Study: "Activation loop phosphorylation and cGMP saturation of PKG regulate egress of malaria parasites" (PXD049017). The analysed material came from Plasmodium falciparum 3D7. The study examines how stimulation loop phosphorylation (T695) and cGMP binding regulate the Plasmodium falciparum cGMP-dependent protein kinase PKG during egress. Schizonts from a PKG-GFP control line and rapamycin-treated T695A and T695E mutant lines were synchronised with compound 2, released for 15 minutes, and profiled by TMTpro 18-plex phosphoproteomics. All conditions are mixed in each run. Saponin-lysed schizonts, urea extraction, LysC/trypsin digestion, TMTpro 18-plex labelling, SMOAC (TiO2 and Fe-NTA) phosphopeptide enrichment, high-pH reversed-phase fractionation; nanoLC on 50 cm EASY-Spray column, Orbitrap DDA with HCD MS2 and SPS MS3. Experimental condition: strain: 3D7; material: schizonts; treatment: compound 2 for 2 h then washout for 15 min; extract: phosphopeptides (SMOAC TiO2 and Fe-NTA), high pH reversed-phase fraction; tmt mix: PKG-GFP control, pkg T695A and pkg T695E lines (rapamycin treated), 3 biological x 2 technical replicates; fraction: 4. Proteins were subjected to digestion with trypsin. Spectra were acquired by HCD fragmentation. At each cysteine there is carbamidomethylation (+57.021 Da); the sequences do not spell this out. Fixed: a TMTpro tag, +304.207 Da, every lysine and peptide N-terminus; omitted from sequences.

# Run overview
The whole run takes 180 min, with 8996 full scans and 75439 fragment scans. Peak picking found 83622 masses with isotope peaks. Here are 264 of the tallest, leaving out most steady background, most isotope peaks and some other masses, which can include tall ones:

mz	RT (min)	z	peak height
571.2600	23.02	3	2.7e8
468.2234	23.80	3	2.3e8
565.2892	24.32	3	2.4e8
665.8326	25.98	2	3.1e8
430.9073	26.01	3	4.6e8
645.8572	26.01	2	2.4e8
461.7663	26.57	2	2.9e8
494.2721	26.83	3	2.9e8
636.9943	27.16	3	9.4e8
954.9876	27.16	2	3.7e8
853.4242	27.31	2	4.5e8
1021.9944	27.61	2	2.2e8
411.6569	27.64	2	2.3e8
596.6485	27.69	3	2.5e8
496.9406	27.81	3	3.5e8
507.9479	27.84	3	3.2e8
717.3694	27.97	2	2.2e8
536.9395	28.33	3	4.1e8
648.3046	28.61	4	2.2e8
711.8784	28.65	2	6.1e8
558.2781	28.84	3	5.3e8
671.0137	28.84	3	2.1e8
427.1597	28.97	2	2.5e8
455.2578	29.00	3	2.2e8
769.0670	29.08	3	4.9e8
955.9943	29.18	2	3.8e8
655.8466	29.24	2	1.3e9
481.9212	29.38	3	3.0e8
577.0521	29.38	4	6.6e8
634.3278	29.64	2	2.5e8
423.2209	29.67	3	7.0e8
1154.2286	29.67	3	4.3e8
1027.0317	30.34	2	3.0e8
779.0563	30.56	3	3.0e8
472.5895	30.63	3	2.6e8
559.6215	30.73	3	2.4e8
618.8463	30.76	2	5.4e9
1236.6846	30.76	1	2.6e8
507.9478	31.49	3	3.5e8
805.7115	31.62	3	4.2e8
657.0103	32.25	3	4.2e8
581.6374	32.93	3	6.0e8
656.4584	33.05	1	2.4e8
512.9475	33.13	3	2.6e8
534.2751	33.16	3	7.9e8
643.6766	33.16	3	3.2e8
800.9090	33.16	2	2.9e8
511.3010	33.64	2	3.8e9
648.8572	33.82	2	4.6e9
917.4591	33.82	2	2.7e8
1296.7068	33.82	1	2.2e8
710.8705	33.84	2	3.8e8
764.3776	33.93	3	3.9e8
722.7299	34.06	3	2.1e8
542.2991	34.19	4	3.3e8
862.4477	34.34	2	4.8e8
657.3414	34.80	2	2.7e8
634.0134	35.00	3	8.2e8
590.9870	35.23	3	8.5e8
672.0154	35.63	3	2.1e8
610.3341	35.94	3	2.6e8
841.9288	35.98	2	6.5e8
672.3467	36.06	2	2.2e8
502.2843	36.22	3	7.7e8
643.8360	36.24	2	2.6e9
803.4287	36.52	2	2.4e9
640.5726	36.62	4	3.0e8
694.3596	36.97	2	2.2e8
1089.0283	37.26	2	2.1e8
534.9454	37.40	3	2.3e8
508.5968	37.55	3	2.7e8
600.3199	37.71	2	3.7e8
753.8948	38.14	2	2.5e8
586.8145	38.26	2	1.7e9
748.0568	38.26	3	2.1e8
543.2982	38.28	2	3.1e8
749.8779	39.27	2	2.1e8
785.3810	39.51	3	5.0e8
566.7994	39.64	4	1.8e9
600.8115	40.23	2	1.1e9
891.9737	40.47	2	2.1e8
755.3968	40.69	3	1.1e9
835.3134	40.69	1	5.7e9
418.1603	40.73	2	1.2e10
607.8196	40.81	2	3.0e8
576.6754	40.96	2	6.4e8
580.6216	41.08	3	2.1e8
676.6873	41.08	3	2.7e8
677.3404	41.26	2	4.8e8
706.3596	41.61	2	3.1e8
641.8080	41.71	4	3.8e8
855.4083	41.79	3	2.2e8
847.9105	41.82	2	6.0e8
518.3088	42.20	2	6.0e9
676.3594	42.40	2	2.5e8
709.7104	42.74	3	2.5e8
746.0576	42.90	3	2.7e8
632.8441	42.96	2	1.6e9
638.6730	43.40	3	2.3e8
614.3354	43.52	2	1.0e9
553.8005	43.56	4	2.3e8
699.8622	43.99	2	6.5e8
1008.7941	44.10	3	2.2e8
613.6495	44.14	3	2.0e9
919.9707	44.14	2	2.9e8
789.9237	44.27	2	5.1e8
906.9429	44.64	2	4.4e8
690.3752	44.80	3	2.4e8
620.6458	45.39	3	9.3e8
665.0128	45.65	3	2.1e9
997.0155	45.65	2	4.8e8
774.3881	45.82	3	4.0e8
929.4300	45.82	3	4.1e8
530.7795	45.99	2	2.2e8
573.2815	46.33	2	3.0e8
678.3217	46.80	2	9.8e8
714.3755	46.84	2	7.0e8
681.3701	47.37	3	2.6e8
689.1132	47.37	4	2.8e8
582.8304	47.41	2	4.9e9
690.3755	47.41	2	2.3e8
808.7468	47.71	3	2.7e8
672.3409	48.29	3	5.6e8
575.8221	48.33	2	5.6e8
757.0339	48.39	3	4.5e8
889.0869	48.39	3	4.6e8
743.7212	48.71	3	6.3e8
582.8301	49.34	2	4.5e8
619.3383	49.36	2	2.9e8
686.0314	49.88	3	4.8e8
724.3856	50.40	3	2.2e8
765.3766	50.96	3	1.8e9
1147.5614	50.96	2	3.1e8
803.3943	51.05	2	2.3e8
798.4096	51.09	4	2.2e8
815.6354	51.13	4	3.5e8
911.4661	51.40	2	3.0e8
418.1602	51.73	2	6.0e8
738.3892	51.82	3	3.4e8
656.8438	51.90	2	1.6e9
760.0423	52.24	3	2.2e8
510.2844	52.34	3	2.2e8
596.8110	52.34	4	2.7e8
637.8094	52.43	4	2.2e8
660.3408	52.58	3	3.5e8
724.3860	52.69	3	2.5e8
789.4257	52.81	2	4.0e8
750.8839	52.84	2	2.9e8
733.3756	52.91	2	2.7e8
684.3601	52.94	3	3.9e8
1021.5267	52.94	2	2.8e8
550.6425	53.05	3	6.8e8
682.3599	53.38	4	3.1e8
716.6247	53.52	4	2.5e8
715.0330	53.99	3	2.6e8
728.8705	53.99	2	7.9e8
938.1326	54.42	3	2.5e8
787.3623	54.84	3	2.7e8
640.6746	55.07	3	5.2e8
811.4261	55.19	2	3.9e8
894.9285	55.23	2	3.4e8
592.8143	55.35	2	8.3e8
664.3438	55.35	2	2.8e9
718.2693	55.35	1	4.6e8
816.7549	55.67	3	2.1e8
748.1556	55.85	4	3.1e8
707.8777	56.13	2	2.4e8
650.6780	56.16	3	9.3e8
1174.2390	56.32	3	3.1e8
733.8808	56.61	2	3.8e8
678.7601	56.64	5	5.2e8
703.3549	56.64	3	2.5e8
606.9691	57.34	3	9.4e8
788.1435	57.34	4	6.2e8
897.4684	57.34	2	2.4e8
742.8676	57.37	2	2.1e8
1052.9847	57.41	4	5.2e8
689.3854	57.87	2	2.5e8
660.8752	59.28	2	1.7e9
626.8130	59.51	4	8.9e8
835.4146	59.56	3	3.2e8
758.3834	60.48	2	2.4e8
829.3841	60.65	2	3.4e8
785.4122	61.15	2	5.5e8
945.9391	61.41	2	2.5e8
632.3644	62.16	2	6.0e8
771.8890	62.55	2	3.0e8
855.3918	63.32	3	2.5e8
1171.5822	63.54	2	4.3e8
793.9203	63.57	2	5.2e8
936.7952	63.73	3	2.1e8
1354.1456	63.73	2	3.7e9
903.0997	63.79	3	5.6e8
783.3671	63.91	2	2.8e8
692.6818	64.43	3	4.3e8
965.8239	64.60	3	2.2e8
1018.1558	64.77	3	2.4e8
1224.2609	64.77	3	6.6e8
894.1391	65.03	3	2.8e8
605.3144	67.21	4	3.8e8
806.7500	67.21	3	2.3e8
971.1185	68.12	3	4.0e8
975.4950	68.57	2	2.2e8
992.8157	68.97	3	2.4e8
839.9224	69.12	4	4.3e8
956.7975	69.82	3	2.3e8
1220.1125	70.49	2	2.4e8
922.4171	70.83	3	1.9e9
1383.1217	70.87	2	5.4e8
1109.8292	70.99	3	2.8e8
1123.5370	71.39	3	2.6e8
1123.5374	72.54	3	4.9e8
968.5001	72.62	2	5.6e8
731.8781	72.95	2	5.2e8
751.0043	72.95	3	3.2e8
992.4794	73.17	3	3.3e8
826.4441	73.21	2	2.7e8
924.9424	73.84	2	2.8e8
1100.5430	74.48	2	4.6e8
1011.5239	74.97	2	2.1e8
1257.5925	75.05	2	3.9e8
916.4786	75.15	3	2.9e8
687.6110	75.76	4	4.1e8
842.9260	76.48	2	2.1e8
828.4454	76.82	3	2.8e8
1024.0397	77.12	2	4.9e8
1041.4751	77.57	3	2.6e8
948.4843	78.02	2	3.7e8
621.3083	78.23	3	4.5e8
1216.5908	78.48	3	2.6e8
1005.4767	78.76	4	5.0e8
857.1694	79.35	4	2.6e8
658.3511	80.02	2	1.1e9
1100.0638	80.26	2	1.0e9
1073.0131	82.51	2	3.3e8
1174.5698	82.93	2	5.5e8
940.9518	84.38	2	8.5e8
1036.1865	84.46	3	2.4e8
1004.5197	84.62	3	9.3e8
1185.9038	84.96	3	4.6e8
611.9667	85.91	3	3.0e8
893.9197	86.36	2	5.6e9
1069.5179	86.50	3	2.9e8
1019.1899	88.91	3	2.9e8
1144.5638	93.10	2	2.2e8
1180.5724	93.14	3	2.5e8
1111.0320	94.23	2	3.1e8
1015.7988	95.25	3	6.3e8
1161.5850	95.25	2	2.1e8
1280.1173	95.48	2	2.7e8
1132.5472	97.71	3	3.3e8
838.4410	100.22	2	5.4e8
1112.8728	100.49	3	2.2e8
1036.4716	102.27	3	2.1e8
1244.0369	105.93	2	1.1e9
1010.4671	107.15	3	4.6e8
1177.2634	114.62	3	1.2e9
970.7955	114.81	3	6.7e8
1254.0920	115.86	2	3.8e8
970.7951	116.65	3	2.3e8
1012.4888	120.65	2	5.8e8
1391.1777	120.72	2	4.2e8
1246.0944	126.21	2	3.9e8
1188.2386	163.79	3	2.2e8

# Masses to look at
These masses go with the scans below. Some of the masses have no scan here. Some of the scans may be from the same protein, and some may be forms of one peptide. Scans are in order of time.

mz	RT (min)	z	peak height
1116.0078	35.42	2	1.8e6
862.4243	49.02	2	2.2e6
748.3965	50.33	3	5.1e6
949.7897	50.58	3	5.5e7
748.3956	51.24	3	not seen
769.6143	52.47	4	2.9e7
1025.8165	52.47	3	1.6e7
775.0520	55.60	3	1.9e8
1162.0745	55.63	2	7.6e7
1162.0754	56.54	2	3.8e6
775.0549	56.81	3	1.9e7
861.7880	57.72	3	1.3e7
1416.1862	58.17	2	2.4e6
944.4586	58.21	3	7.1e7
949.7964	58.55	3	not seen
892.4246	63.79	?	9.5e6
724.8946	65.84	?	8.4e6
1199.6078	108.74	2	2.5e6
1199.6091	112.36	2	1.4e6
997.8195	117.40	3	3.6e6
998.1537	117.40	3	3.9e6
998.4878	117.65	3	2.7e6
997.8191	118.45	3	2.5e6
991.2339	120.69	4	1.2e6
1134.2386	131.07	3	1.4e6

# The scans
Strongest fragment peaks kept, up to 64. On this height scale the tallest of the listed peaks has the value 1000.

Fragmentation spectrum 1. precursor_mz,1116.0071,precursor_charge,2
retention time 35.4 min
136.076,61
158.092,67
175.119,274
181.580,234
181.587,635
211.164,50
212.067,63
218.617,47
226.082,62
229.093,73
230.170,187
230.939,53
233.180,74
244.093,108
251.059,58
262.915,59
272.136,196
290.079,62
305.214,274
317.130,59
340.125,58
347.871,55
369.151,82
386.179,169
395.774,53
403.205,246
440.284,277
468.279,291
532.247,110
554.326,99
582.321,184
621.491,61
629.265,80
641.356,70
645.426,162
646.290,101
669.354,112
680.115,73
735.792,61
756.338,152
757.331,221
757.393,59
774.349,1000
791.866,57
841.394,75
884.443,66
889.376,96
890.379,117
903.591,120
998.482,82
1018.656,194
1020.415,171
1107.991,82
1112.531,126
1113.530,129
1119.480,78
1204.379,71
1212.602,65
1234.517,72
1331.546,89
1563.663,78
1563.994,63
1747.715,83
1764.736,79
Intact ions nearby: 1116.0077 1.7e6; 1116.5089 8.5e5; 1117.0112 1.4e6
ID: YNSTNNNVMDQNENNR
Match confidence: high, 99%
Source protein: Uncharacterized protein (PF3D7_0703300, Q8IC37)
Explained peaks: 136.076 imm(Y), 158.092 y1-NH3, 175.119 y1, 229.093 int. NN, 244.093 int. DQ, 272.136 y2-NH3, 305.214 whole tag, 386.179 y3-NH3, 403.205 y3, 440.284 a1, 468.279 b1, 532.247 y4, 554.326 a2, 582.321 b2, 629.265 y5-NH3, 641.356 a3, 646.290 y5, 669.354 b3, 756.338 y6-H2O, 774.349 y6, 884.443 b5, 889.376 y7, 998.482 b6, 1020.415 y8, 1112.531 b7, 1113.530 b7+i, 1119.480 y9

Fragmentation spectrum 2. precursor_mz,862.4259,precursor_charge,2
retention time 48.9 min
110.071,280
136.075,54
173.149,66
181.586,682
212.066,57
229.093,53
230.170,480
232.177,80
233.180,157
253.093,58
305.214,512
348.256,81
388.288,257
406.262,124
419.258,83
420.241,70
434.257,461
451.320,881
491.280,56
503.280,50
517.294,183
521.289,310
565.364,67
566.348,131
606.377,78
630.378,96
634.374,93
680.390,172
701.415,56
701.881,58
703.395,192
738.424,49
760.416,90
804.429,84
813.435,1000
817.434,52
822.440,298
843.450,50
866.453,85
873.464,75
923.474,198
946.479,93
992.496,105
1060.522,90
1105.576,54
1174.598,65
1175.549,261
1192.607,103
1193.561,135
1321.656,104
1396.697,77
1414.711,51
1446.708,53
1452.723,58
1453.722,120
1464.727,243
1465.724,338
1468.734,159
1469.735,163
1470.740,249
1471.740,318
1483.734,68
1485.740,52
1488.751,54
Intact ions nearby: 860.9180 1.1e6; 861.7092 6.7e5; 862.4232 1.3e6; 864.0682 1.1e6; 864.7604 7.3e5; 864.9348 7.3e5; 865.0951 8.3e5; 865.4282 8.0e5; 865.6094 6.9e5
ID: ESLS[+79.9663]GGENDK
Match confidence: high, 99%
Source protein: Uncharacterized protein (PF3D7_0529400.1, A0A143ZXE1)
Explained peaks: 305.214 whole tag, 406.262 a1, 434.257 b1, 451.320 y1, 503.280 b2-H2O, 521.289 b2, 566.348 y2, 606.377 a3, 634.374 b3, 680.390 y3, 703.395 b4-H3PO4, 760.416 b5-H3PO4, 813.435 prec-H3PO4²⁺, 817.434 b6-H3PO4, 866.453 y5, 923.474 y6, 946.479 b7-H3PO4, 992.496 y7-H3PO4, 1060.522 b8-H3PO4, 1105.576 y8-H3PO4, 1175.549 b9-H3PO4, 1192.607 y9-H3PO4

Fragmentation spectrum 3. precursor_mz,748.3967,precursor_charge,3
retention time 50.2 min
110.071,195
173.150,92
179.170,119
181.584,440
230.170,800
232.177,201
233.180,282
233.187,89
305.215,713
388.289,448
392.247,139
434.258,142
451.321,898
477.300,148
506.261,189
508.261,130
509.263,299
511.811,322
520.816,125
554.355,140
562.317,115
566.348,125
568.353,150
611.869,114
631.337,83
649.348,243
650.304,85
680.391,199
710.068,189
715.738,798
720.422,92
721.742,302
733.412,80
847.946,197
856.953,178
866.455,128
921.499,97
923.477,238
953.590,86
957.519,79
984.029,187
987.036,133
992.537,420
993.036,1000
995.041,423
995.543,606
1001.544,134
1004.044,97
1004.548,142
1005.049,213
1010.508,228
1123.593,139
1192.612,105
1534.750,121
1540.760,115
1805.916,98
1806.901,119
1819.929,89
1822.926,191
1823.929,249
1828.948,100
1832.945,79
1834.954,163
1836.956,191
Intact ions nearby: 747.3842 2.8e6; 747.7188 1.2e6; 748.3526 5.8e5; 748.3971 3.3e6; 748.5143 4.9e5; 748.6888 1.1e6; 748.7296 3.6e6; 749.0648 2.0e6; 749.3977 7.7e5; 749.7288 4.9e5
Against scan 2, this peptide measures about 519.33 Da heavier. The peaks in common include that scan's y1, y2, y3, y5 and y6. Shifted by that mass: that scan's b1 to 953.590 (b3 here).
ID: SKES[+79.9663]LSGGENDK
Match confidence: high, 99%
Source protein: Uncharacterized protein (PF3D7_0529400.1, A0A143ZXE1)
Explained peaks: 305.215 whole tag, 392.247 b1, 451.321 y1, 477.300 b3²⁺, 511.811 b4-H3PO4²⁺, 566.348 y2, 568.353 b5-H3PO4²⁺, 611.869 b6-H3PO4²⁺, 680.391 y3, 715.738 prec-H3PO4³⁺, 733.412 b9-H3PO4²⁺, 847.946 b11-H3PO4²⁺, 866.455 y5, 923.477 y6, 953.590 b3, 1010.508 y7, 1123.593 y8, 1192.612 y9-H3PO4

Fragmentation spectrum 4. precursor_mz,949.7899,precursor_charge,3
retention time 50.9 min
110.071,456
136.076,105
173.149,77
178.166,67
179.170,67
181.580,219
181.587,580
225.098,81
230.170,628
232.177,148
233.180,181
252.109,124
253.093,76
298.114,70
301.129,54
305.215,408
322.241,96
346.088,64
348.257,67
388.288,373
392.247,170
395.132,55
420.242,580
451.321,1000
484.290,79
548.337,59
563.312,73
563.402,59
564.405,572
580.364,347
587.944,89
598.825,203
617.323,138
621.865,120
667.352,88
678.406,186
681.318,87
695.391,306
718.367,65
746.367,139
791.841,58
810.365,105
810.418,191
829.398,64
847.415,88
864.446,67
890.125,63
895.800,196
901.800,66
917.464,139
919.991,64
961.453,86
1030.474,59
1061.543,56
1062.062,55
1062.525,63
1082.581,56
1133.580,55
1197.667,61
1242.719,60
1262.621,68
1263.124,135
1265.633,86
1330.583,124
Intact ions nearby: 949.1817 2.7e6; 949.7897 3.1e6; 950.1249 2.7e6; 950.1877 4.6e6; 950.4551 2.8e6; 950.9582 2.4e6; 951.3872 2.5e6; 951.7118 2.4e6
ID: DM[+15.9949]NETNS[+79.9663]NADIKDDEK
Match confidence: medium, 65%
Other candidates: DM[+15.9949]NET[+79.9663]NSNADIKDDEK (very low, 35%)
Source protein: Uncharacterized protein (PF3D7_0529400.1, A0A143ZXE1)
Explained peaks under the best match: 305.215 whole tag, 392.247 a1, 420.242 b1, 451.321 y1, 580.364 y2, 617.323 b3-CH4SO, 621.865 y5²⁺, 678.406 y6²⁺, 681.318 b3, 695.391 y3, 746.367 b4-CH4SO, 810.365 b4, 810.418 y4, 847.415 b5-CH4SO, 919.991 y11-H3PO4²⁺, 961.453 b6-CH4SO, 1242.719 y5

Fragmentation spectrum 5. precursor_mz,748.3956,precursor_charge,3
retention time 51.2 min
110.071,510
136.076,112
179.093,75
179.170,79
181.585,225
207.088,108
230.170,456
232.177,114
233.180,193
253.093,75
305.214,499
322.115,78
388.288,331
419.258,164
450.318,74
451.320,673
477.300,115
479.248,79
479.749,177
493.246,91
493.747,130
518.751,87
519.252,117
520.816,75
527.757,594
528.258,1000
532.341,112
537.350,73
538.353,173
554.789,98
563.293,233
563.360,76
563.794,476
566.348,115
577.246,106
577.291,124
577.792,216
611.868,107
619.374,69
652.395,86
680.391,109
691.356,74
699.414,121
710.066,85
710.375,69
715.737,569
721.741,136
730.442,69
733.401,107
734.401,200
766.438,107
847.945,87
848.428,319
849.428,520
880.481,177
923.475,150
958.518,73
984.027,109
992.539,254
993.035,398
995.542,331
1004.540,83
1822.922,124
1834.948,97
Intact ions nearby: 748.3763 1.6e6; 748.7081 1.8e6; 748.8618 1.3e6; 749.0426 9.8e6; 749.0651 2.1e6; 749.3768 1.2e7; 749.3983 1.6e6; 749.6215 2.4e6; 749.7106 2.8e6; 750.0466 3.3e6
Same precursor as scan 3. A modification may sit on another residue here, which would move the fragments between the two sites. The peaks in common include that scan's b3²⁺, y1, y2, y3 and y6.
ID: SKESLS[+79.9663]GGENDK
Match confidence: fairly high, 90%
Other candidates: SKES[+79.9663]LSGGENDK (very low, 10%)
Source protein: Uncharacterized protein (PF3D7_0529400.1, A0A143ZXE1)
Explained peaks under the best match: 305.214 whole tag, 451.320 y1, 477.300 b3²⁺, 520.816 b4²⁺, 566.348 y2, 611.868 b6-H3PO4²⁺, 680.391 y3, 715.737 prec-H3PO4³⁺, 847.945 b11-H3PO4²⁺, 849.428 y5-NH3, 923.475 y6

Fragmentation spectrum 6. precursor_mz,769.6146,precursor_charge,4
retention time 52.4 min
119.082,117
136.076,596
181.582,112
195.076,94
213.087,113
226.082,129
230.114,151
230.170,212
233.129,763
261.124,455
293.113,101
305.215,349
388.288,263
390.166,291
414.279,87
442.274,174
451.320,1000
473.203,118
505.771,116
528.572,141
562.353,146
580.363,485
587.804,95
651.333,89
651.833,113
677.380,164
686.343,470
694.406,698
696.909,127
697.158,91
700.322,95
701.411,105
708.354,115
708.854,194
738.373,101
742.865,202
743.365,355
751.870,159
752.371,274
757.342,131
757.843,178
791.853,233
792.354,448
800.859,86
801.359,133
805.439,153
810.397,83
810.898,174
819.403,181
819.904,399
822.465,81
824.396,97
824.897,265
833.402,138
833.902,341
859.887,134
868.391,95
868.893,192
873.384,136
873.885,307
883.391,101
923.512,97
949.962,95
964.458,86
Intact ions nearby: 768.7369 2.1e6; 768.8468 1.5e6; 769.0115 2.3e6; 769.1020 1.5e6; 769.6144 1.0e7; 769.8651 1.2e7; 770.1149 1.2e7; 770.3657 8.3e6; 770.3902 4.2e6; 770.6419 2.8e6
ID: HEDVRS[+79.9663]YQNSYPYETQNEK
Match confidence: high, 99%
Source protein: Uncharacterized protein (PF3D7_0529400.1, A0A143ZXE1)
Explained peaks: 136.076 imm(Y), 230.114 int. TQ, 233.129 int. YP-CO, 261.124 int. YP, 293.113 int. YE, 305.215 whole tag, 390.166 int. PYE, 414.279 a1, 442.274 b1, 451.320 y1, 473.203 int. ETQN, 505.771 b6-H3PO4²⁺, 562.353 y2-H2O, 580.363 y2, 651.333 b8-H3PO4²⁺, 651.833 b8-H3PO4²⁺+i, 677.380 y3-NH3, 686.343 b3, 694.406 y3, 700.322 b8²⁺, 708.354 b9-H3PO4²⁺, 708.854 b9-H3PO4²⁺+i, 738.373 y9²⁺, 751.870 b10-H3PO4²⁺, 752.371 b10-H3PO4²⁺+i, 757.342 b9²⁺, 757.843 b9²⁺+i, 791.853 b10-H2O²⁺, 800.859 b10²⁺, 801.359 b10²⁺+i, 805.439 y4-NH3, 822.465 y4, 833.402 b11-H3PO4²⁺, 873.384 b11-H2O²⁺, 873.885 b11-NH3²⁺, 923.512 y5

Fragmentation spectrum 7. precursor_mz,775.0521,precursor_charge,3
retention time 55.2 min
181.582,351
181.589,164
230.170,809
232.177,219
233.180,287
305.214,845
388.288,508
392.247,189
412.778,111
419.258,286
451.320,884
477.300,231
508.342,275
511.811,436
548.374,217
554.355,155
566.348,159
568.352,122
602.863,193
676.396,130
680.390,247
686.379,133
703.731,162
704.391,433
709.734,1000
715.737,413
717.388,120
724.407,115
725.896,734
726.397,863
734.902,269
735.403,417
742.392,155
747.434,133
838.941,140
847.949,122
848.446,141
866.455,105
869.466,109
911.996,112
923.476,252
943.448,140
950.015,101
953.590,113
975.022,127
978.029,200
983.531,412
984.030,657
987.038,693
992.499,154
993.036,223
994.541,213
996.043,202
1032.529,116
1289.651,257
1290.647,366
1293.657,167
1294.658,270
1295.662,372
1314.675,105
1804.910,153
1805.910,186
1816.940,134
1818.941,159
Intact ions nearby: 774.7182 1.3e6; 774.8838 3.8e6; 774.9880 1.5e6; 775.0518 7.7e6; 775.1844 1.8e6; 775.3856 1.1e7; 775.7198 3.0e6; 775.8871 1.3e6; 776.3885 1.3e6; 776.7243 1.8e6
Compared with scan 3, the neutral mass is about 79.97 Da heavier. The peaks in common include scan 3's b1, b3, b3²⁺, y1, y2, y3, y5 and y6.
ID: SKES[+79.9663]LS[+79.9663]GGENDK
Match confidence: high, 99%
Source protein: Uncharacterized protein (PF3D7_0529400.1, A0A143ZXE1)
Explained peaks: 305.214 whole tag, 392.247 b1, 412.778 b2²⁺, 451.320 y1, 477.300 b3²⁺, 511.811 b4-H3PO4²⁺, 566.348 y2, 568.352 b5-H3PO4²⁺, 680.390 y3, 742.392 prec-H3PO4³⁺, 848.446 y5-H2O, 866.455 y5, 923.476 y6, 953.590 b3, 992.499 y7-H3PO4

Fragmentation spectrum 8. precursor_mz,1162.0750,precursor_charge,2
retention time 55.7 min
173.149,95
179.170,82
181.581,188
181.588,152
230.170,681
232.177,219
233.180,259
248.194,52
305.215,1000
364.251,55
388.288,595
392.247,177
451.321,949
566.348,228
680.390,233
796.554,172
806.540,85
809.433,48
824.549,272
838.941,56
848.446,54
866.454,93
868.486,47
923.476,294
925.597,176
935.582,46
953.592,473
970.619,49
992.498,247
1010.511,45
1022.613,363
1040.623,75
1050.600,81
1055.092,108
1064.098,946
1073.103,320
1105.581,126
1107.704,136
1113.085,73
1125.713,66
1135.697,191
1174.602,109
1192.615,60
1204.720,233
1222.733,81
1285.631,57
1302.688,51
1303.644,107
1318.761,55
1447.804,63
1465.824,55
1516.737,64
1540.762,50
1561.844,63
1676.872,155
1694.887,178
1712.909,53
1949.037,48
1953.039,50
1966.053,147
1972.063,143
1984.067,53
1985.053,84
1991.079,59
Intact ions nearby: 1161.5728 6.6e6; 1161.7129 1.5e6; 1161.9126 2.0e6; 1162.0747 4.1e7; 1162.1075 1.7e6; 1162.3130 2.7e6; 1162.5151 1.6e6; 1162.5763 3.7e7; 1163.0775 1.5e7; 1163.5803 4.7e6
The same neutral mass as scan 7, in a different charge state and at about the same time. Recurring here: that scan's b1, b3, y1, y2, y3, y5 and y6.
ID: SKES[+79.9663]LS[+79.9663]GGENDK
Match confidence: high, 98%
Source protein: Uncharacterized protein (PF3D7_0529400.1, A0A143ZXE1)
Explained peaks: 305.215 whole tag, 364.251 a1, 392.247 b1, 451.321 y1, 566.348 y2, 680.390 y3, 796.554 a2, 806.540 b2-H2O, 809.433 y4, 824.549 b2, 848.446 y5-H2O, 866.454 y5, 923.476 y6, 925.597 a3, 935.582 b3-H2O, 953.592 b3, 992.498 y7-H3PO4, 1022.613 b4-H3PO4, 1105.581 y8-H3PO4, 1113.085 prec-H3PO4²⁺, 1135.697 b5-H3PO4, 1302.688 b6-H3PO4

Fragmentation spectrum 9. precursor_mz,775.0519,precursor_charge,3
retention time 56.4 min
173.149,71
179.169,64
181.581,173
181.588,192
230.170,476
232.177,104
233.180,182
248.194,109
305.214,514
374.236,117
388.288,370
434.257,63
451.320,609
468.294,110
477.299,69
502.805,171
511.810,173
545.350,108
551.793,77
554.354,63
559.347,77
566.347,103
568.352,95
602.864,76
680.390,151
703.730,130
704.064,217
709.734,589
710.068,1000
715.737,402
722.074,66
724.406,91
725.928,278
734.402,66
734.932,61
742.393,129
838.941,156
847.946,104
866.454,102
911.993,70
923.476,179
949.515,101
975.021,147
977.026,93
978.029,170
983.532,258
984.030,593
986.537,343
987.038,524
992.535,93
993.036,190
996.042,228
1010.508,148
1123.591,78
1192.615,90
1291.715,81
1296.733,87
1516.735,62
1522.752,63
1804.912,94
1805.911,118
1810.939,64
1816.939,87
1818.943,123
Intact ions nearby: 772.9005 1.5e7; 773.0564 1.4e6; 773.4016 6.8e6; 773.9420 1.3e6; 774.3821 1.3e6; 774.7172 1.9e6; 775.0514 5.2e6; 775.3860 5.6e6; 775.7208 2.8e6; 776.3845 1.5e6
Same precursor as scan 7. A modification may sit on another residue here, which would move the fragments between the two sites. The peaks in common include scan 7's y1, y2, y3, y5 and y6.
ID: S[+79.9663]KES[+79.9663]LSGGENDK
Match confidence: fairly high, 90%
Other candidates: S[+79.9663]KESLS[+79.9663]GGENDK (very low, 5%)
Source protein: Uncharacterized protein (PF3D7_0529400.1, A0A143ZXE1)
Explained peaks under the best match: 305.214 whole tag, 451.320 y1, 468.294 b3-H3PO4²⁺, 551.793 b4-H3PO4²⁺, 566.347 y2, 680.390 y3, 742.393 prec-H3PO4³⁺, 866.454 y5, 923.476 y6, 1010.508 y7, 1123.591 y8, 1192.615 y9-H3PO4

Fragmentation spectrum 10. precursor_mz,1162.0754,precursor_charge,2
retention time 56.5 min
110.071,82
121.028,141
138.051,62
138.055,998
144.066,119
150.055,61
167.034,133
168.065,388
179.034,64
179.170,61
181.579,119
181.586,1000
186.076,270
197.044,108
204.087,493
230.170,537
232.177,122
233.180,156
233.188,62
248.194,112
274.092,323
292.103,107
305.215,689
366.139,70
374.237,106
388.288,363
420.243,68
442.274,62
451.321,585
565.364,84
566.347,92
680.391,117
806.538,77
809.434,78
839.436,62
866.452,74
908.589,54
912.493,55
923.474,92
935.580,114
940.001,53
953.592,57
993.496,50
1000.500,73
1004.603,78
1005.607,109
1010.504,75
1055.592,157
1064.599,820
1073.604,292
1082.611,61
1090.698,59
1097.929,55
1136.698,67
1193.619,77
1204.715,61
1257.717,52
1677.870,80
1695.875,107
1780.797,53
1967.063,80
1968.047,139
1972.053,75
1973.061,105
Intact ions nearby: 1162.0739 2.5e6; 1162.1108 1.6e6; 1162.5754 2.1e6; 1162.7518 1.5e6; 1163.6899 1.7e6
The same precursor as scan 8. A modification may sit on another residue here, which would move the fragments between the two sites. The peaks in common include scan 8's y1, y2, y3, y4, y5 and y6.
ID: S[+79.9663]KES[+79.9663]LSGGENDK
Match confidence: fairly high, 85%
Source protein: Uncharacterized protein (PF3D7_0529400.1, A0A143ZXE1)
Explained peaks: 305.215 whole tag, 451.321 y1, 566.347 y2, 680.391 y3, 806.538 b2-H3PO4, 809.434 y4, 866.452 y5, 923.474 y6, 935.580 b3-H3PO4, 1010.504 y7

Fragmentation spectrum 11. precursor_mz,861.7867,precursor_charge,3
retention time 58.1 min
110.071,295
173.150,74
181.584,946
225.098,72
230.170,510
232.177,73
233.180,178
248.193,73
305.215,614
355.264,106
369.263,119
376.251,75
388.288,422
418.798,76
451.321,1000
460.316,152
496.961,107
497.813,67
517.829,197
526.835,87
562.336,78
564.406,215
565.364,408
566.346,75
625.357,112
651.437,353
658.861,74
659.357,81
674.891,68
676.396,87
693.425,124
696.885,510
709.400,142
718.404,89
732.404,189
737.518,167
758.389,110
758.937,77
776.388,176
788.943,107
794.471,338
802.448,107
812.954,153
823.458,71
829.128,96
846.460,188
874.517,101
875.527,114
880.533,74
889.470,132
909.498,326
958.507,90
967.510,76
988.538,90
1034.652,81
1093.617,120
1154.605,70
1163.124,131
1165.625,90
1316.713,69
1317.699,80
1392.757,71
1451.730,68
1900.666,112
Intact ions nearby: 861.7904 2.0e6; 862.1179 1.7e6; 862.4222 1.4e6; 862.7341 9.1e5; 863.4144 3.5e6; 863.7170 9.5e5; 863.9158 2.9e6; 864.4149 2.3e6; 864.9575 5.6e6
ID: KVT[+79.9663]DENDAIDTQNK
Match confidence: high, 99%
Source protein: Uncharacterized protein (PF3D7_0529400.1, A0A143ZXE1)
Explained peaks: 305.215 whole tag, 369.263 b1²⁺, 418.798 b2²⁺, 451.321 y1, 460.316 b3-H3PO4²⁺, 517.829 b4-H3PO4²⁺, 565.364 y2, 676.396 y3-NH3, 693.425 y3, 696.885 b7-H3PO4²⁺, 732.404 b8-H3PO4²⁺, 737.518 b1, 788.943 b9-H3PO4²⁺, 794.471 y4, 829.128 prec-H3PO4³⁺, 846.460 b10-H3PO4²⁺, 909.498 y5, 1034.652 b4-H3PO4, 1093.617 y7, 1392.757 b7-H3PO4, 1451.730 y10

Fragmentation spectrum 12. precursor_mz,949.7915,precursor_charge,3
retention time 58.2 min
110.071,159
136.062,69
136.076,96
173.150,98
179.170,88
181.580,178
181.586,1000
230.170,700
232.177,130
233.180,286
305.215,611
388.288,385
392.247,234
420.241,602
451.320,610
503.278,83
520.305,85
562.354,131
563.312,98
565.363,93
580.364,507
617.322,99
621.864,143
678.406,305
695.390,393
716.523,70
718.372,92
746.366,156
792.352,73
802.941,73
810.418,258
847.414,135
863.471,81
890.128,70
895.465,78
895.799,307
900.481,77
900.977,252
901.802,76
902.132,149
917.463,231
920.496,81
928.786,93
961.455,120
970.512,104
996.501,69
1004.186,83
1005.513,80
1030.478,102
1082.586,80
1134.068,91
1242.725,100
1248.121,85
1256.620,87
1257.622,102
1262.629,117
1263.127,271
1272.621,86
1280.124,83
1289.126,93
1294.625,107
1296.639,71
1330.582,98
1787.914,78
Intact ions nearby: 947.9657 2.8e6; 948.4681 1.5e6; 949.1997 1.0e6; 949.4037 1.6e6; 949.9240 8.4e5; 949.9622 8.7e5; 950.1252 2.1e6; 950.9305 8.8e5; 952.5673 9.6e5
ID: DM[+15.9949]NET[+79.9663]NSNADIKDDEK
Match confidence: medium, 70%
Other candidates: DM[+15.9949]NETNS[+79.9663]NADIKDDEK (very low, 30%)
Source protein: Uncharacterized protein (PF3D7_0529400.1, A0A143ZXE1)
Explained peaks under the best match: 305.215 whole tag, 392.247 a1, 420.241 b1, 451.320 y1, 503.278 b2-CH4SO, 562.354 y2-H2O, 580.364 y2, 617.322 b3-CH4SO, 621.864 y5²⁺, 678.406 y6²⁺, 695.390 y3, 746.366 b4-CH4SO, 792.352 b4-H2O, 810.418 y4, 970.512 y12-H3PO4²⁺, 1242.725 y5

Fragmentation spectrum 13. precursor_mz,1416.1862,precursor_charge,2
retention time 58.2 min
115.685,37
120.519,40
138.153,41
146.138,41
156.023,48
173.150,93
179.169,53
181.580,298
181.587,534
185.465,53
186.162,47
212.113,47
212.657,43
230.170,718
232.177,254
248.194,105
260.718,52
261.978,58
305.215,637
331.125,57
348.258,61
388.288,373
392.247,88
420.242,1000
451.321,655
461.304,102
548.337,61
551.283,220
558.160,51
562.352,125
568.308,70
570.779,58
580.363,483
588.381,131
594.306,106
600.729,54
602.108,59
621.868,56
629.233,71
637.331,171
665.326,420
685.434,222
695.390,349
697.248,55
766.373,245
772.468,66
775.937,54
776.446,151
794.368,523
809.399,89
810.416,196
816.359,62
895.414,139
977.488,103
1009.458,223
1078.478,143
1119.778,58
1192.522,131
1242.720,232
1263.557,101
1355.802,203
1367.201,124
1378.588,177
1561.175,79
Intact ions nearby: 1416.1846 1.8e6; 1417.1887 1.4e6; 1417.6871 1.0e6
ID: DMNETNS[+79.9663]NADIKDDEK
Match confidence: high, 99%
Source protein: Uncharacterized protein (PF3D7_0529400.1, A0A143ZXE1)
Explained peaks: 305.215 whole tag, 392.247 a1, 420.242 b1, 451.321 y1, 548.337 int. KD, 551.283 b2, 562.352 y2-H2O, 580.363 y2, 637.331 a3, 665.326 b3, 695.390 y3, 766.373 a4, 776.446 int. DIKD, 794.368 b4, 810.416 y4, 895.414 b5, 1009.458 b6, 1078.478 b7-H3PO4, 1192.522 b8-H3PO4, 1242.720 y5, 1263.557 b9-H3PO4, 1355.802 y6, 1367.201 prec-H3PO4²⁺, 1378.588 b10-H3PO4

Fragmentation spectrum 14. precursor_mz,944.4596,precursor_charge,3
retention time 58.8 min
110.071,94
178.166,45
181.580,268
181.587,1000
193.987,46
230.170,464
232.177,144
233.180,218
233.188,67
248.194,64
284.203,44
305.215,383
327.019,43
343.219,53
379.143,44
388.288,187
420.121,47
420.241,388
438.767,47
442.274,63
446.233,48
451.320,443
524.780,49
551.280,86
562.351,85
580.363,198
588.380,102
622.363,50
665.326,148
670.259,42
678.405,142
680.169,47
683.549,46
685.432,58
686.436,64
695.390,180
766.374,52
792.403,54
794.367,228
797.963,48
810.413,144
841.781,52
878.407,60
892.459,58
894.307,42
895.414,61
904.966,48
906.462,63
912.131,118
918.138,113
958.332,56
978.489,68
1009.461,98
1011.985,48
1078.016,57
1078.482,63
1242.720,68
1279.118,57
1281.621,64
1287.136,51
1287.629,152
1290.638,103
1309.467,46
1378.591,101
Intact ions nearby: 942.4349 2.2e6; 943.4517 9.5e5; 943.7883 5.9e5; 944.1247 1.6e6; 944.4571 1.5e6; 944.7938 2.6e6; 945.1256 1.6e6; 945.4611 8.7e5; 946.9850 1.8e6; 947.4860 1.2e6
The same neutral mass as scan 13, in a different charge state. The peaks in common include scan 13's b4, b5, b6, y1, y2, y3, y4 and y5.
ID: DMNETNS[+79.9663]NADIKDDEK
Match confidence: high, 98%
Source protein: Uncharacterized protein (PF3D7_0529400.1, A0A143ZXE1)
Explained peaks: 305.215 whole tag, 420.241 b1, 451.320 y1, 551.280 b2, 562.351 y2-H2O, 580.363 y2, 665.326 b3, 678.405 y6²⁺, 695.390 y3, 766.374 a4, 792.403 y4-H2O, 794.367 b4, 810.413 y4, 895.414 b5, 1009.461 b6, 1078.482 b7-H3PO4, 1242.720 y5, 1378.591 b10-H3PO4

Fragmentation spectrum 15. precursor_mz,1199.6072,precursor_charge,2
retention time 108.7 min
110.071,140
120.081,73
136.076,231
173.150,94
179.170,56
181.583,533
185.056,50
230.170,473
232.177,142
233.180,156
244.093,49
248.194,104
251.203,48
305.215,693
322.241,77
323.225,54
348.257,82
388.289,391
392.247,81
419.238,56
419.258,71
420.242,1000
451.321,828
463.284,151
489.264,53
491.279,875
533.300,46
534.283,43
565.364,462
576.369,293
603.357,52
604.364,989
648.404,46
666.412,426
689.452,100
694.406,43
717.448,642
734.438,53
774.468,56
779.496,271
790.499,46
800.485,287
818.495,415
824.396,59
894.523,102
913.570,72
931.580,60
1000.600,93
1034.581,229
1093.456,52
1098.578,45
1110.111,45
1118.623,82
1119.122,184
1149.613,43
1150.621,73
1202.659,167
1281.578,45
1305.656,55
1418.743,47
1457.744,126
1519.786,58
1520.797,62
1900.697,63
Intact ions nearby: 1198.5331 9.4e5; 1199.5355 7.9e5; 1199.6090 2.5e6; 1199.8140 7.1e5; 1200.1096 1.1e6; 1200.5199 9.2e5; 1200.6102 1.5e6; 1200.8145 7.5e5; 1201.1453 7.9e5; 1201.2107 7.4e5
ID: DALLTLS[+79.9663]SDGM[+15.9949]DITNK
Match confidence: medium, 70%
Other candidates: DALLTLSS[+79.9663]DGM[+15.9949]DITNK (very low, 30%)
Source protein: Importin alpha re-exporter, putative (PF3D7_0932800, Q8I2I8)
Explained peaks under the best match: 305.215 whole tag, 392.247 a1, 420.242 b1, 451.321 y1, 463.284 a2, 491.279 b2, 565.364 y2, 576.369 a3, 604.364 b3, 648.404 y3-H2O, 666.412 y3, 689.452 a4, 717.448 b4, 779.496 y4, 790.499 a5, 800.485 b5-H2O, 818.495 b5, 894.523 y5, 913.570 b6-H2O, 931.580 b6, 1000.600 b7-H3PO4, 1034.581 y7-CH4SO, 1098.578 b7, 1149.613 y8-CH4SO, 1150.621 prec-H3PO4²⁺, 1202.659 b9-H3PO4

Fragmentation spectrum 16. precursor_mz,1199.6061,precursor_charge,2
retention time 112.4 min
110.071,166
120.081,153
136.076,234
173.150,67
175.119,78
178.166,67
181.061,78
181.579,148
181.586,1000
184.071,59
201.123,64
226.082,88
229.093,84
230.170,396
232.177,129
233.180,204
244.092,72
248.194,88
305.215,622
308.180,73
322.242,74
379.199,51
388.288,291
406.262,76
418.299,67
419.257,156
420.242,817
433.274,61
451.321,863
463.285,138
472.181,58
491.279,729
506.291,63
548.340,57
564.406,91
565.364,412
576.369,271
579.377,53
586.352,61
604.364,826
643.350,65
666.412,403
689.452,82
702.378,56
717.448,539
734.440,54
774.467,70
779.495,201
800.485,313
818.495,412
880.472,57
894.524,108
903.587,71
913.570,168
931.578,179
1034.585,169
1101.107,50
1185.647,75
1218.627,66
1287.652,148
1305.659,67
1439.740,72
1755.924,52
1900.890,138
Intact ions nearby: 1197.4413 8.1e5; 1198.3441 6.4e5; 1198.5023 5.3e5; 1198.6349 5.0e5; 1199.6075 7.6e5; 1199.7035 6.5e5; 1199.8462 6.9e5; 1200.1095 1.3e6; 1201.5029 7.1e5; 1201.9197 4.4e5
ID: DALLTLS[+79.9663]SDGM[+15.9949]DITNK
Match confidence: low, 60%
Other candidates: DALLTLSS[+79.9663]DGM[+15.9949]DITNK (very low, 35%)
Source protein: Importin alpha re-exporter, putative (PF3D7_0932800, Q8I2I8)
Explained peaks under the best match: 305.215 whole tag, 420.242 b1, 451.321 y1, 463.285 a2, 491.279 b2, 548.340 y2-NH3, 565.364 y2, 576.369 a3, 586.352 b3-H2O, 604.364 b3, 666.412 y3, 689.452 a4, 717.448 b4, 779.495 y4, 800.485 b5-H2O, 818.495 b5, 894.524 y5, 903.587 a6, 913.570 b6-H2O, 931.578 b6, 1034.585 y7-CH4SO

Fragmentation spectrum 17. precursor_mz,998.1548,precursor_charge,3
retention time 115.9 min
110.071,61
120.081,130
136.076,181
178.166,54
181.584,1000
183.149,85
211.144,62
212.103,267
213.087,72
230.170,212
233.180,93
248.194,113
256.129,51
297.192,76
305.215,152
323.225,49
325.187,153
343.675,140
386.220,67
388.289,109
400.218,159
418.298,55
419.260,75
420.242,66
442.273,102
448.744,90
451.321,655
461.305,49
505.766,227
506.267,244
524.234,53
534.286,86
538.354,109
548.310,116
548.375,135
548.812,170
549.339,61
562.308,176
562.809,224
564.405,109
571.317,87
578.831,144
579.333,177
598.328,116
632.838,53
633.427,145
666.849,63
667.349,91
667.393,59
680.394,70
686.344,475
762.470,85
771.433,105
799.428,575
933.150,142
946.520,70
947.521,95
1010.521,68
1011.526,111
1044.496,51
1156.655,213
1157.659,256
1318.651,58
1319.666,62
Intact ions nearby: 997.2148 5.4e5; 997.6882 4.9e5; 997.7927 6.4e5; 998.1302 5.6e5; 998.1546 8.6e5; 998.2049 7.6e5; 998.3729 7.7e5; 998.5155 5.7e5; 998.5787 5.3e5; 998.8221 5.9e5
ID: HEDIPNIASCVVPLS[+79.9663]DES[+79.9663]LK picked at isotope +1
Match confidence: fairly high, 85%
Other candidates: HEDIPNIAS[+79.9663]CVVPLSDES[+79.9663]LK picked at isotope +1 (very low, 10%)
Source protein: Uncharacterized protein (PF3D7_0529400.1, A0A143ZXE1)
Explained peaks under the best match: 110.071 imm(H), 305.215 whole tag, 325.187 int. IPN, 343.675 b3²⁺, 400.218 b4²⁺, 442.273 b1, 448.744 b5²⁺, 451.321 y1, 505.766 b6²⁺, 506.267 b6²⁺+i, 562.308 b7²⁺, 562.809 b7²⁺+i, 564.405 y2, 571.317 b2, 633.427 y3-H3PO4, 686.344 b3, 762.470 y4-H3PO4, 771.433 a4, 799.428 b4, 1010.521 b6, 1011.526 b6+i, 1044.496 y6-H3PO4

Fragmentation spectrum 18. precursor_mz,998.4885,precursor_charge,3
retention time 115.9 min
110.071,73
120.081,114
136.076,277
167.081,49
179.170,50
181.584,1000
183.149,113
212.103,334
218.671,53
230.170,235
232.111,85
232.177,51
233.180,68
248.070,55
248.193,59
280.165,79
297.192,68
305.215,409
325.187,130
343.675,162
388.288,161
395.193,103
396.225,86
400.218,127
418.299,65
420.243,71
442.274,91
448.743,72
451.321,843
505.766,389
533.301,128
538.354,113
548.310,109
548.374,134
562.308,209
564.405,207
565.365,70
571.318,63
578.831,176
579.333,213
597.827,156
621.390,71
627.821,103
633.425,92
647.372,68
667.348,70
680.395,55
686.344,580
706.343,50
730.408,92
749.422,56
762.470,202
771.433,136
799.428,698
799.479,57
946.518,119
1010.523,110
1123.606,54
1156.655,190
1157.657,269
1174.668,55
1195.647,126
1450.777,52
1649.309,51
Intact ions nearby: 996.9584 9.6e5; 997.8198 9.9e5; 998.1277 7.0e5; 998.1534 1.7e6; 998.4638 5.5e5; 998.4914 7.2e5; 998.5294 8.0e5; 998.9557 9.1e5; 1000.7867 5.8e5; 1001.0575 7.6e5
ID: HEDIPNIAS[+79.9663]CVVPLSDES[+79.9663]LK picked at isotope +2
Match confidence: low, 55%
Other candidates: HEDIPNIASCVVPLS[+79.9663]DES[+79.9663]LK picked at isotope +2 (very low, 35%)
Source protein: Uncharacterized protein (PF3D7_0529400.1, A0A143ZXE1)
Explained peaks under the best match: 110.071 imm(H), 212.103 int. PN, 305.215 whole tag, 325.187 int. IPN, 343.675 b3²⁺, 396.225 int. PNIA, 400.218 b4²⁺, 442.274 b1, 448.743 b5²⁺, 451.321 y1, 505.766 b6²⁺, 562.308 b7²⁺, 564.405 y2, 571.318 b2, 597.827 b8²⁺, 627.821 y8-H2O²⁺, 633.425 y3-H3PO4, 686.344 b3, 762.470 y4-H3PO4, 771.433 a4, 799.428 b4, 1010.523 b6, 1123.606 b7, 1174.668 y8-H3PO4

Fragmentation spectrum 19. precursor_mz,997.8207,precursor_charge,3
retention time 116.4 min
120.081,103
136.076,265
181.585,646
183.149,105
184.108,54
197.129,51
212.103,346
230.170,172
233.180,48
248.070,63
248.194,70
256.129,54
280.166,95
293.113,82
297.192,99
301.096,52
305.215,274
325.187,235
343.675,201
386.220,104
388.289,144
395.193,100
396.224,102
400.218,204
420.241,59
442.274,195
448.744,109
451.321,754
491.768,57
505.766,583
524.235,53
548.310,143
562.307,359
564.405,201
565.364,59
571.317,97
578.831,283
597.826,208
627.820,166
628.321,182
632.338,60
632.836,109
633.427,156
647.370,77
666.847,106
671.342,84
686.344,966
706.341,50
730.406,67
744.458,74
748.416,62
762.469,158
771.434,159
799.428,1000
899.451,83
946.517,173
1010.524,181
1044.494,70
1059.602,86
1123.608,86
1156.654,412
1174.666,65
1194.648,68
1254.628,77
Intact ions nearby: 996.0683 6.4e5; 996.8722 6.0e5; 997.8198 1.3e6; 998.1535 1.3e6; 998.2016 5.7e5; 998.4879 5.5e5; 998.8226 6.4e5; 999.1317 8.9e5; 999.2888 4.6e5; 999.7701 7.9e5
ID: HEDIPNIASCVVPLS[+79.9663]DES[+79.9663]LK
Match confidence: low, 55%
Other candidates: HEDIPNIAS[+79.9663]CVVPLSDES[+79.9663]LK (low, 40%)
Source protein: Uncharacterized protein (PF3D7_0529400.1, A0A143ZXE1)
Explained peaks under the best match: 184.108 int. PN-CO, 197.129 int. VP, 212.103 int. PN, 248.070 int. SC, 305.215 whole tag, 325.187 int. IPN, 343.675 b3²⁺, 396.224 int. PNIA, 400.218 b4²⁺, 442.274 b1, 448.744 b5²⁺, 451.321 y1, 505.766 b6²⁺, 562.307 b7²⁺, 564.405 y2, 571.317 b2, 597.826 b8²⁺, 627.820 y8-H3PO4²⁺, 628.321 y8-H3PO4²⁺+i, 632.338 b9-H2O²⁺, 633.427 y3-H3PO4, 686.344 b3, 762.469 y4-H3PO4, 771.434 a4, 799.428 b4, 1010.524 b6, 1044.494 y6-H3PO4, 1123.608 b7, 1194.648 b8, 1254.628 y8-H3PO4

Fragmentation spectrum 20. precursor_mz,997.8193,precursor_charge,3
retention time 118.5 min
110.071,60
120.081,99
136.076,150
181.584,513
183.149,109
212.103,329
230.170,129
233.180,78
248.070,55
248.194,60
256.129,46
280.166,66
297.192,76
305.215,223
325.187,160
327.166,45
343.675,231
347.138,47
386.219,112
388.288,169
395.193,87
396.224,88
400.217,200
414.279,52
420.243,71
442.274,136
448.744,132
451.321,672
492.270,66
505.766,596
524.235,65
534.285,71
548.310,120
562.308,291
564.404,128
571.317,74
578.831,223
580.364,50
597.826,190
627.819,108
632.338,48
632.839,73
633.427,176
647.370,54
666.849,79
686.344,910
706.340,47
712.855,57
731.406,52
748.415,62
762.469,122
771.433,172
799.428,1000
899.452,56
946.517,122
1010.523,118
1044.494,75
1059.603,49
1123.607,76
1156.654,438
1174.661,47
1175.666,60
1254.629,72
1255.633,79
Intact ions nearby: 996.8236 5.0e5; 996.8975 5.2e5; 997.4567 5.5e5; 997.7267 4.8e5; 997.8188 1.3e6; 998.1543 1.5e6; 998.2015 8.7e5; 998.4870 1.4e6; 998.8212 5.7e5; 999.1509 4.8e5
ID: HEDIPNIASCVVPLS[+79.9663]DES[+79.9663]LK
Match confidence: low, 55%
Other candidates: HEDIPNIAS[+79.9663]CVVPLSDES[+79.9663]LK (low, 40%)
Source protein: Uncharacterized protein (PF3D7_0529400.1, A0A143ZXE1)
Explained peaks under the best match: 110.071 imm(H), 212.103 int. PN, 248.070 int. SC, 305.215 whole tag, 325.187 int. IPN, 343.675 b3²⁺, 347.138 int. SCV, 396.224 int. PNIA, 400.217 b4²⁺, 414.279 a1, 442.274 b1, 448.744 b5²⁺, 451.321 y1, 505.766 b6²⁺, 562.308 b7²⁺, 564.404 y2, 571.317 b2, 597.826 b8²⁺, 627.819 y8-H3PO4²⁺, 632.338 b9-H2O²⁺, 632.839 b9-H2O²⁺+i, 633.427 y3-H3PO4, 686.344 b3, 731.406 y3, 762.469 y4-H3PO4, 771.433 a4, 799.428 b4, 1010.523 b6, 1044.494 y6-H3PO4, 1123.607 b7, 1254.629 y8-H3PO4, 1255.633 y8-H3PO4+i

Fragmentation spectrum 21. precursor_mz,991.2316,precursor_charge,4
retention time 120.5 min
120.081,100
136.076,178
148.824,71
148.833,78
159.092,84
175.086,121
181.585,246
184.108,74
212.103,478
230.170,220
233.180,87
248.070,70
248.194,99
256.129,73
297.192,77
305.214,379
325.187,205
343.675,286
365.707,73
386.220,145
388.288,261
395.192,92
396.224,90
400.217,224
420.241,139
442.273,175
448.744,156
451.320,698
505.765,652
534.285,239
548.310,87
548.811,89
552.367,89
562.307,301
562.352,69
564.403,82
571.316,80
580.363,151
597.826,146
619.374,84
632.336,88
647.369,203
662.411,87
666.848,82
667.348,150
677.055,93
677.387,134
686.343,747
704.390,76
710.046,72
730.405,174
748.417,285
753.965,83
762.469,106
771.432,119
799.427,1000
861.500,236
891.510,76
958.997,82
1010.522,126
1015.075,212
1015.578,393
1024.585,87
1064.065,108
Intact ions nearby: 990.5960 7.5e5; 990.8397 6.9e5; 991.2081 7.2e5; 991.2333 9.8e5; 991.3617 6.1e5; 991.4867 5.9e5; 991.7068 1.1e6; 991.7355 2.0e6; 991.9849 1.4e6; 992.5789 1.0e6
ID: HEDIPNIAS[+79.9663]CVVPLS[+79.9663]DESLKES[+79.9663]LEK
Match confidence: low, 50%
Other candidates: HEDIPNIAS[+79.9663]CVVPLSDES[+79.9663]LKES[+79.9663]LEK (low, 45%)
Source protein: Uncharacterized protein (PF3D7_0529400.1, A0A143ZXE1)
Explained peaks under the best match: 184.108 int. PN-CO, 212.103 int. PN, 305.214 whole tag, 325.187 int. IPN, 343.675 b3²⁺, 396.224 int. PNIA, 400.217 b4²⁺, 442.273 b1, 448.744 b5²⁺, 451.320 y1, 505.765 b6²⁺, 562.307 b7²⁺, 562.352 y2-H2O, 571.316 b2, 580.363 y2, 597.826 b8²⁺, 632.336 b9-H3PO4²⁺, 662.411 y6-H3PO4²⁺, 686.343 b3, 762.469 y4-H3PO4, 771.432 a4, 799.427 b4, 891.510 y5-H3PO4, 1010.522 b6

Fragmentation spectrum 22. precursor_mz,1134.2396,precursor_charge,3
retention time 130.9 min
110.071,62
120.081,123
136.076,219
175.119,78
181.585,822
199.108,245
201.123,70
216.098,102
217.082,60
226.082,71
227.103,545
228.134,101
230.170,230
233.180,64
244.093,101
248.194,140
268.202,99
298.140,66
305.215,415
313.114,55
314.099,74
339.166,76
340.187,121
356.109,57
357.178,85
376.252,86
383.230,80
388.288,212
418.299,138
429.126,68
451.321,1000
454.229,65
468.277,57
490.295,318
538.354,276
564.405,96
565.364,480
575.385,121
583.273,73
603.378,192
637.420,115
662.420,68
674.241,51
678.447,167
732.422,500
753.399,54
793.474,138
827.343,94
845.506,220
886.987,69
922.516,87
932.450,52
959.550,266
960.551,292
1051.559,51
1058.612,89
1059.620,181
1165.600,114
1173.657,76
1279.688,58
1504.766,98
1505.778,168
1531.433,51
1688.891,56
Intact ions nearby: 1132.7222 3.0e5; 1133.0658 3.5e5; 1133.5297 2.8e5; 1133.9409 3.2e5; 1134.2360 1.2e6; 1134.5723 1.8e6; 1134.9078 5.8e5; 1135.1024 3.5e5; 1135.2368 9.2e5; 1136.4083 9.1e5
ID: ANIELNVNTDDIS[+79.9663]IPEINEEDINK
Match confidence: low, 50%
Other candidates: ANIELNVNT[+79.9663]DDISIPEINEEDINK (low, 45%)
Source protein: Uncharacterized protein (PF3D7_0529400.1, A0A143ZXE1)
Explained peaks under the best match: 305.215 whole tag, 339.166 int. NIE-H2O, 340.187 int. IPE, 357.178 int. NIE, 376.252 b1, 451.321 y1, 454.229 int. PEIN, 490.295 b2, 565.364 y2, 575.385 a3, 583.273 int. PEINE, 603.378 b3, 678.447 y3, 732.422 b4, 793.474 y4, 845.506 b5, 922.516 y5, 959.550 b6, 960.551 b6+i, 1051.559 y6, 1058.612 b7, 1165.600 y7

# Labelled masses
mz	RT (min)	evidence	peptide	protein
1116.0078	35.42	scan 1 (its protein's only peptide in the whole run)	YNSTNNNVMDQNENNR	Uncharacterized protein (Q8IC37) (rests on one peptide)
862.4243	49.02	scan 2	ESLS[+79.9663]GGENDK	Uncharacterized protein (A0A143ZXE1)
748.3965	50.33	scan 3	SKES[+79.9663]LSGGENDK	Uncharacterized protein (A0A143ZXE1)
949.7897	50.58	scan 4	DM[+15.9949]NETNS[+79.9663]NADIKDDEK (site uncertain)	Uncharacterized protein (A0A143ZXE1)
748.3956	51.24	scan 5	SKESLS[+79.9663]GGENDK (site uncertain)	Uncharacterized protein (A0A143ZXE1)
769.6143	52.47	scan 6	HEDVRS[+79.9663]YQNSYPYETQNEK	Uncharacterized protein (A0A143ZXE1)
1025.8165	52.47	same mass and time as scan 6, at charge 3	HEDVRS[+79.9663]YQNSYPYETQNEK	Uncharacterized protein (A0A143ZXE1)
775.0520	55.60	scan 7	SKES[+79.9663]LS[+79.9663]GGENDK	Uncharacterized protein (A0A143ZXE1)
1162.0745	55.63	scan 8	SKES[+79.9663]LS[+79.9663]GGENDK	Uncharacterized protein (A0A143ZXE1)
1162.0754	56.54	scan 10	S[+79.9663]KES[+79.9663]LSGGENDK	Uncharacterized protein (A0A143ZXE1)
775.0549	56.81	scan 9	S[+79.9663]KES[+79.9663]LSGGENDK (site uncertain)	Uncharacterized protein (A0A143ZXE1)
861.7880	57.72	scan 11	KVT[+79.9663]DENDAIDTQNK	Uncharacterized protein (A0A143ZXE1)
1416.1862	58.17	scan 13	DMNETNS[+79.9663]NADIKDDEK	Uncharacterized protein (A0A143ZXE1)
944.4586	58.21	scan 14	DMNETNS[+79.9663]NADIKDDEK	Uncharacterized protein (A0A143ZXE1)
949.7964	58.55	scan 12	DM[+15.9949]NET[+79.9663]NSNADIKDDEK (site uncertain)	Uncharacterized protein (A0A143ZXE1)
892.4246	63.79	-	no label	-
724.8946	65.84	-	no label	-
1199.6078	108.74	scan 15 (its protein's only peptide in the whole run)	DALLTLS[+79.9663]SDGM[+15.9949]DITNK (site uncertain)	Importin alpha re-exporter, putative (Q8I2I8) (rests on one peptide)
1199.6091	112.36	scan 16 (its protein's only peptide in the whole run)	DALLTLS[+79.9663]SDGM[+15.9949]DITNK (site uncertain)	Importin alpha re-exporter, putative (Q8I2I8) (rests on one peptide)
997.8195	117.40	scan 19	HEDIPNIASCVVPLS[+79.9663]DES[+79.9663]LK (site uncertain)	Uncharacterized protein (A0A143ZXE1)
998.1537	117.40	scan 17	HEDIPNIASCVVPLS[+79.9663]DES[+79.9663]LK picked at isotope +1 (site uncertain)	Uncharacterized protein (A0A143ZXE1)
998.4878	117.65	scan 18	HEDIPNIAS[+79.9663]CVVPLSDES[+79.9663]LK picked at isotope +2 (site uncertain)	Uncharacterized protein (A0A143ZXE1)
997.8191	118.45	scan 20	HEDIPNIASCVVPLS[+79.9663]DES[+79.9663]LK (site uncertain)	Uncharacterized protein (A0A143ZXE1)
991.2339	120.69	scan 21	HEDIPNIAS[+79.9663]CVVPLS[+79.9663]DESLKES[+79.9663]LEK (site uncertain)	Uncharacterized protein (A0A143ZXE1)
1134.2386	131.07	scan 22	ANIELNVNTDDIS[+79.9663]IPEINEEDINK (site uncertain)	Uncharacterized protein (A0A143ZXE1)

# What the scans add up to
- Scans 2, 3, 4, 5, 6, 7, 8, 9, 10, 11, 12, 13, 14, 17, 18, 19, 20, 21 and 22: 8 peptides of Uncharacterized protein (PF3D7_0529400.1, A0A143ZXE1). These scans cover residues 902-920, 1031-1067, 1375-1398 and 1548-1577 of its 1582 residues.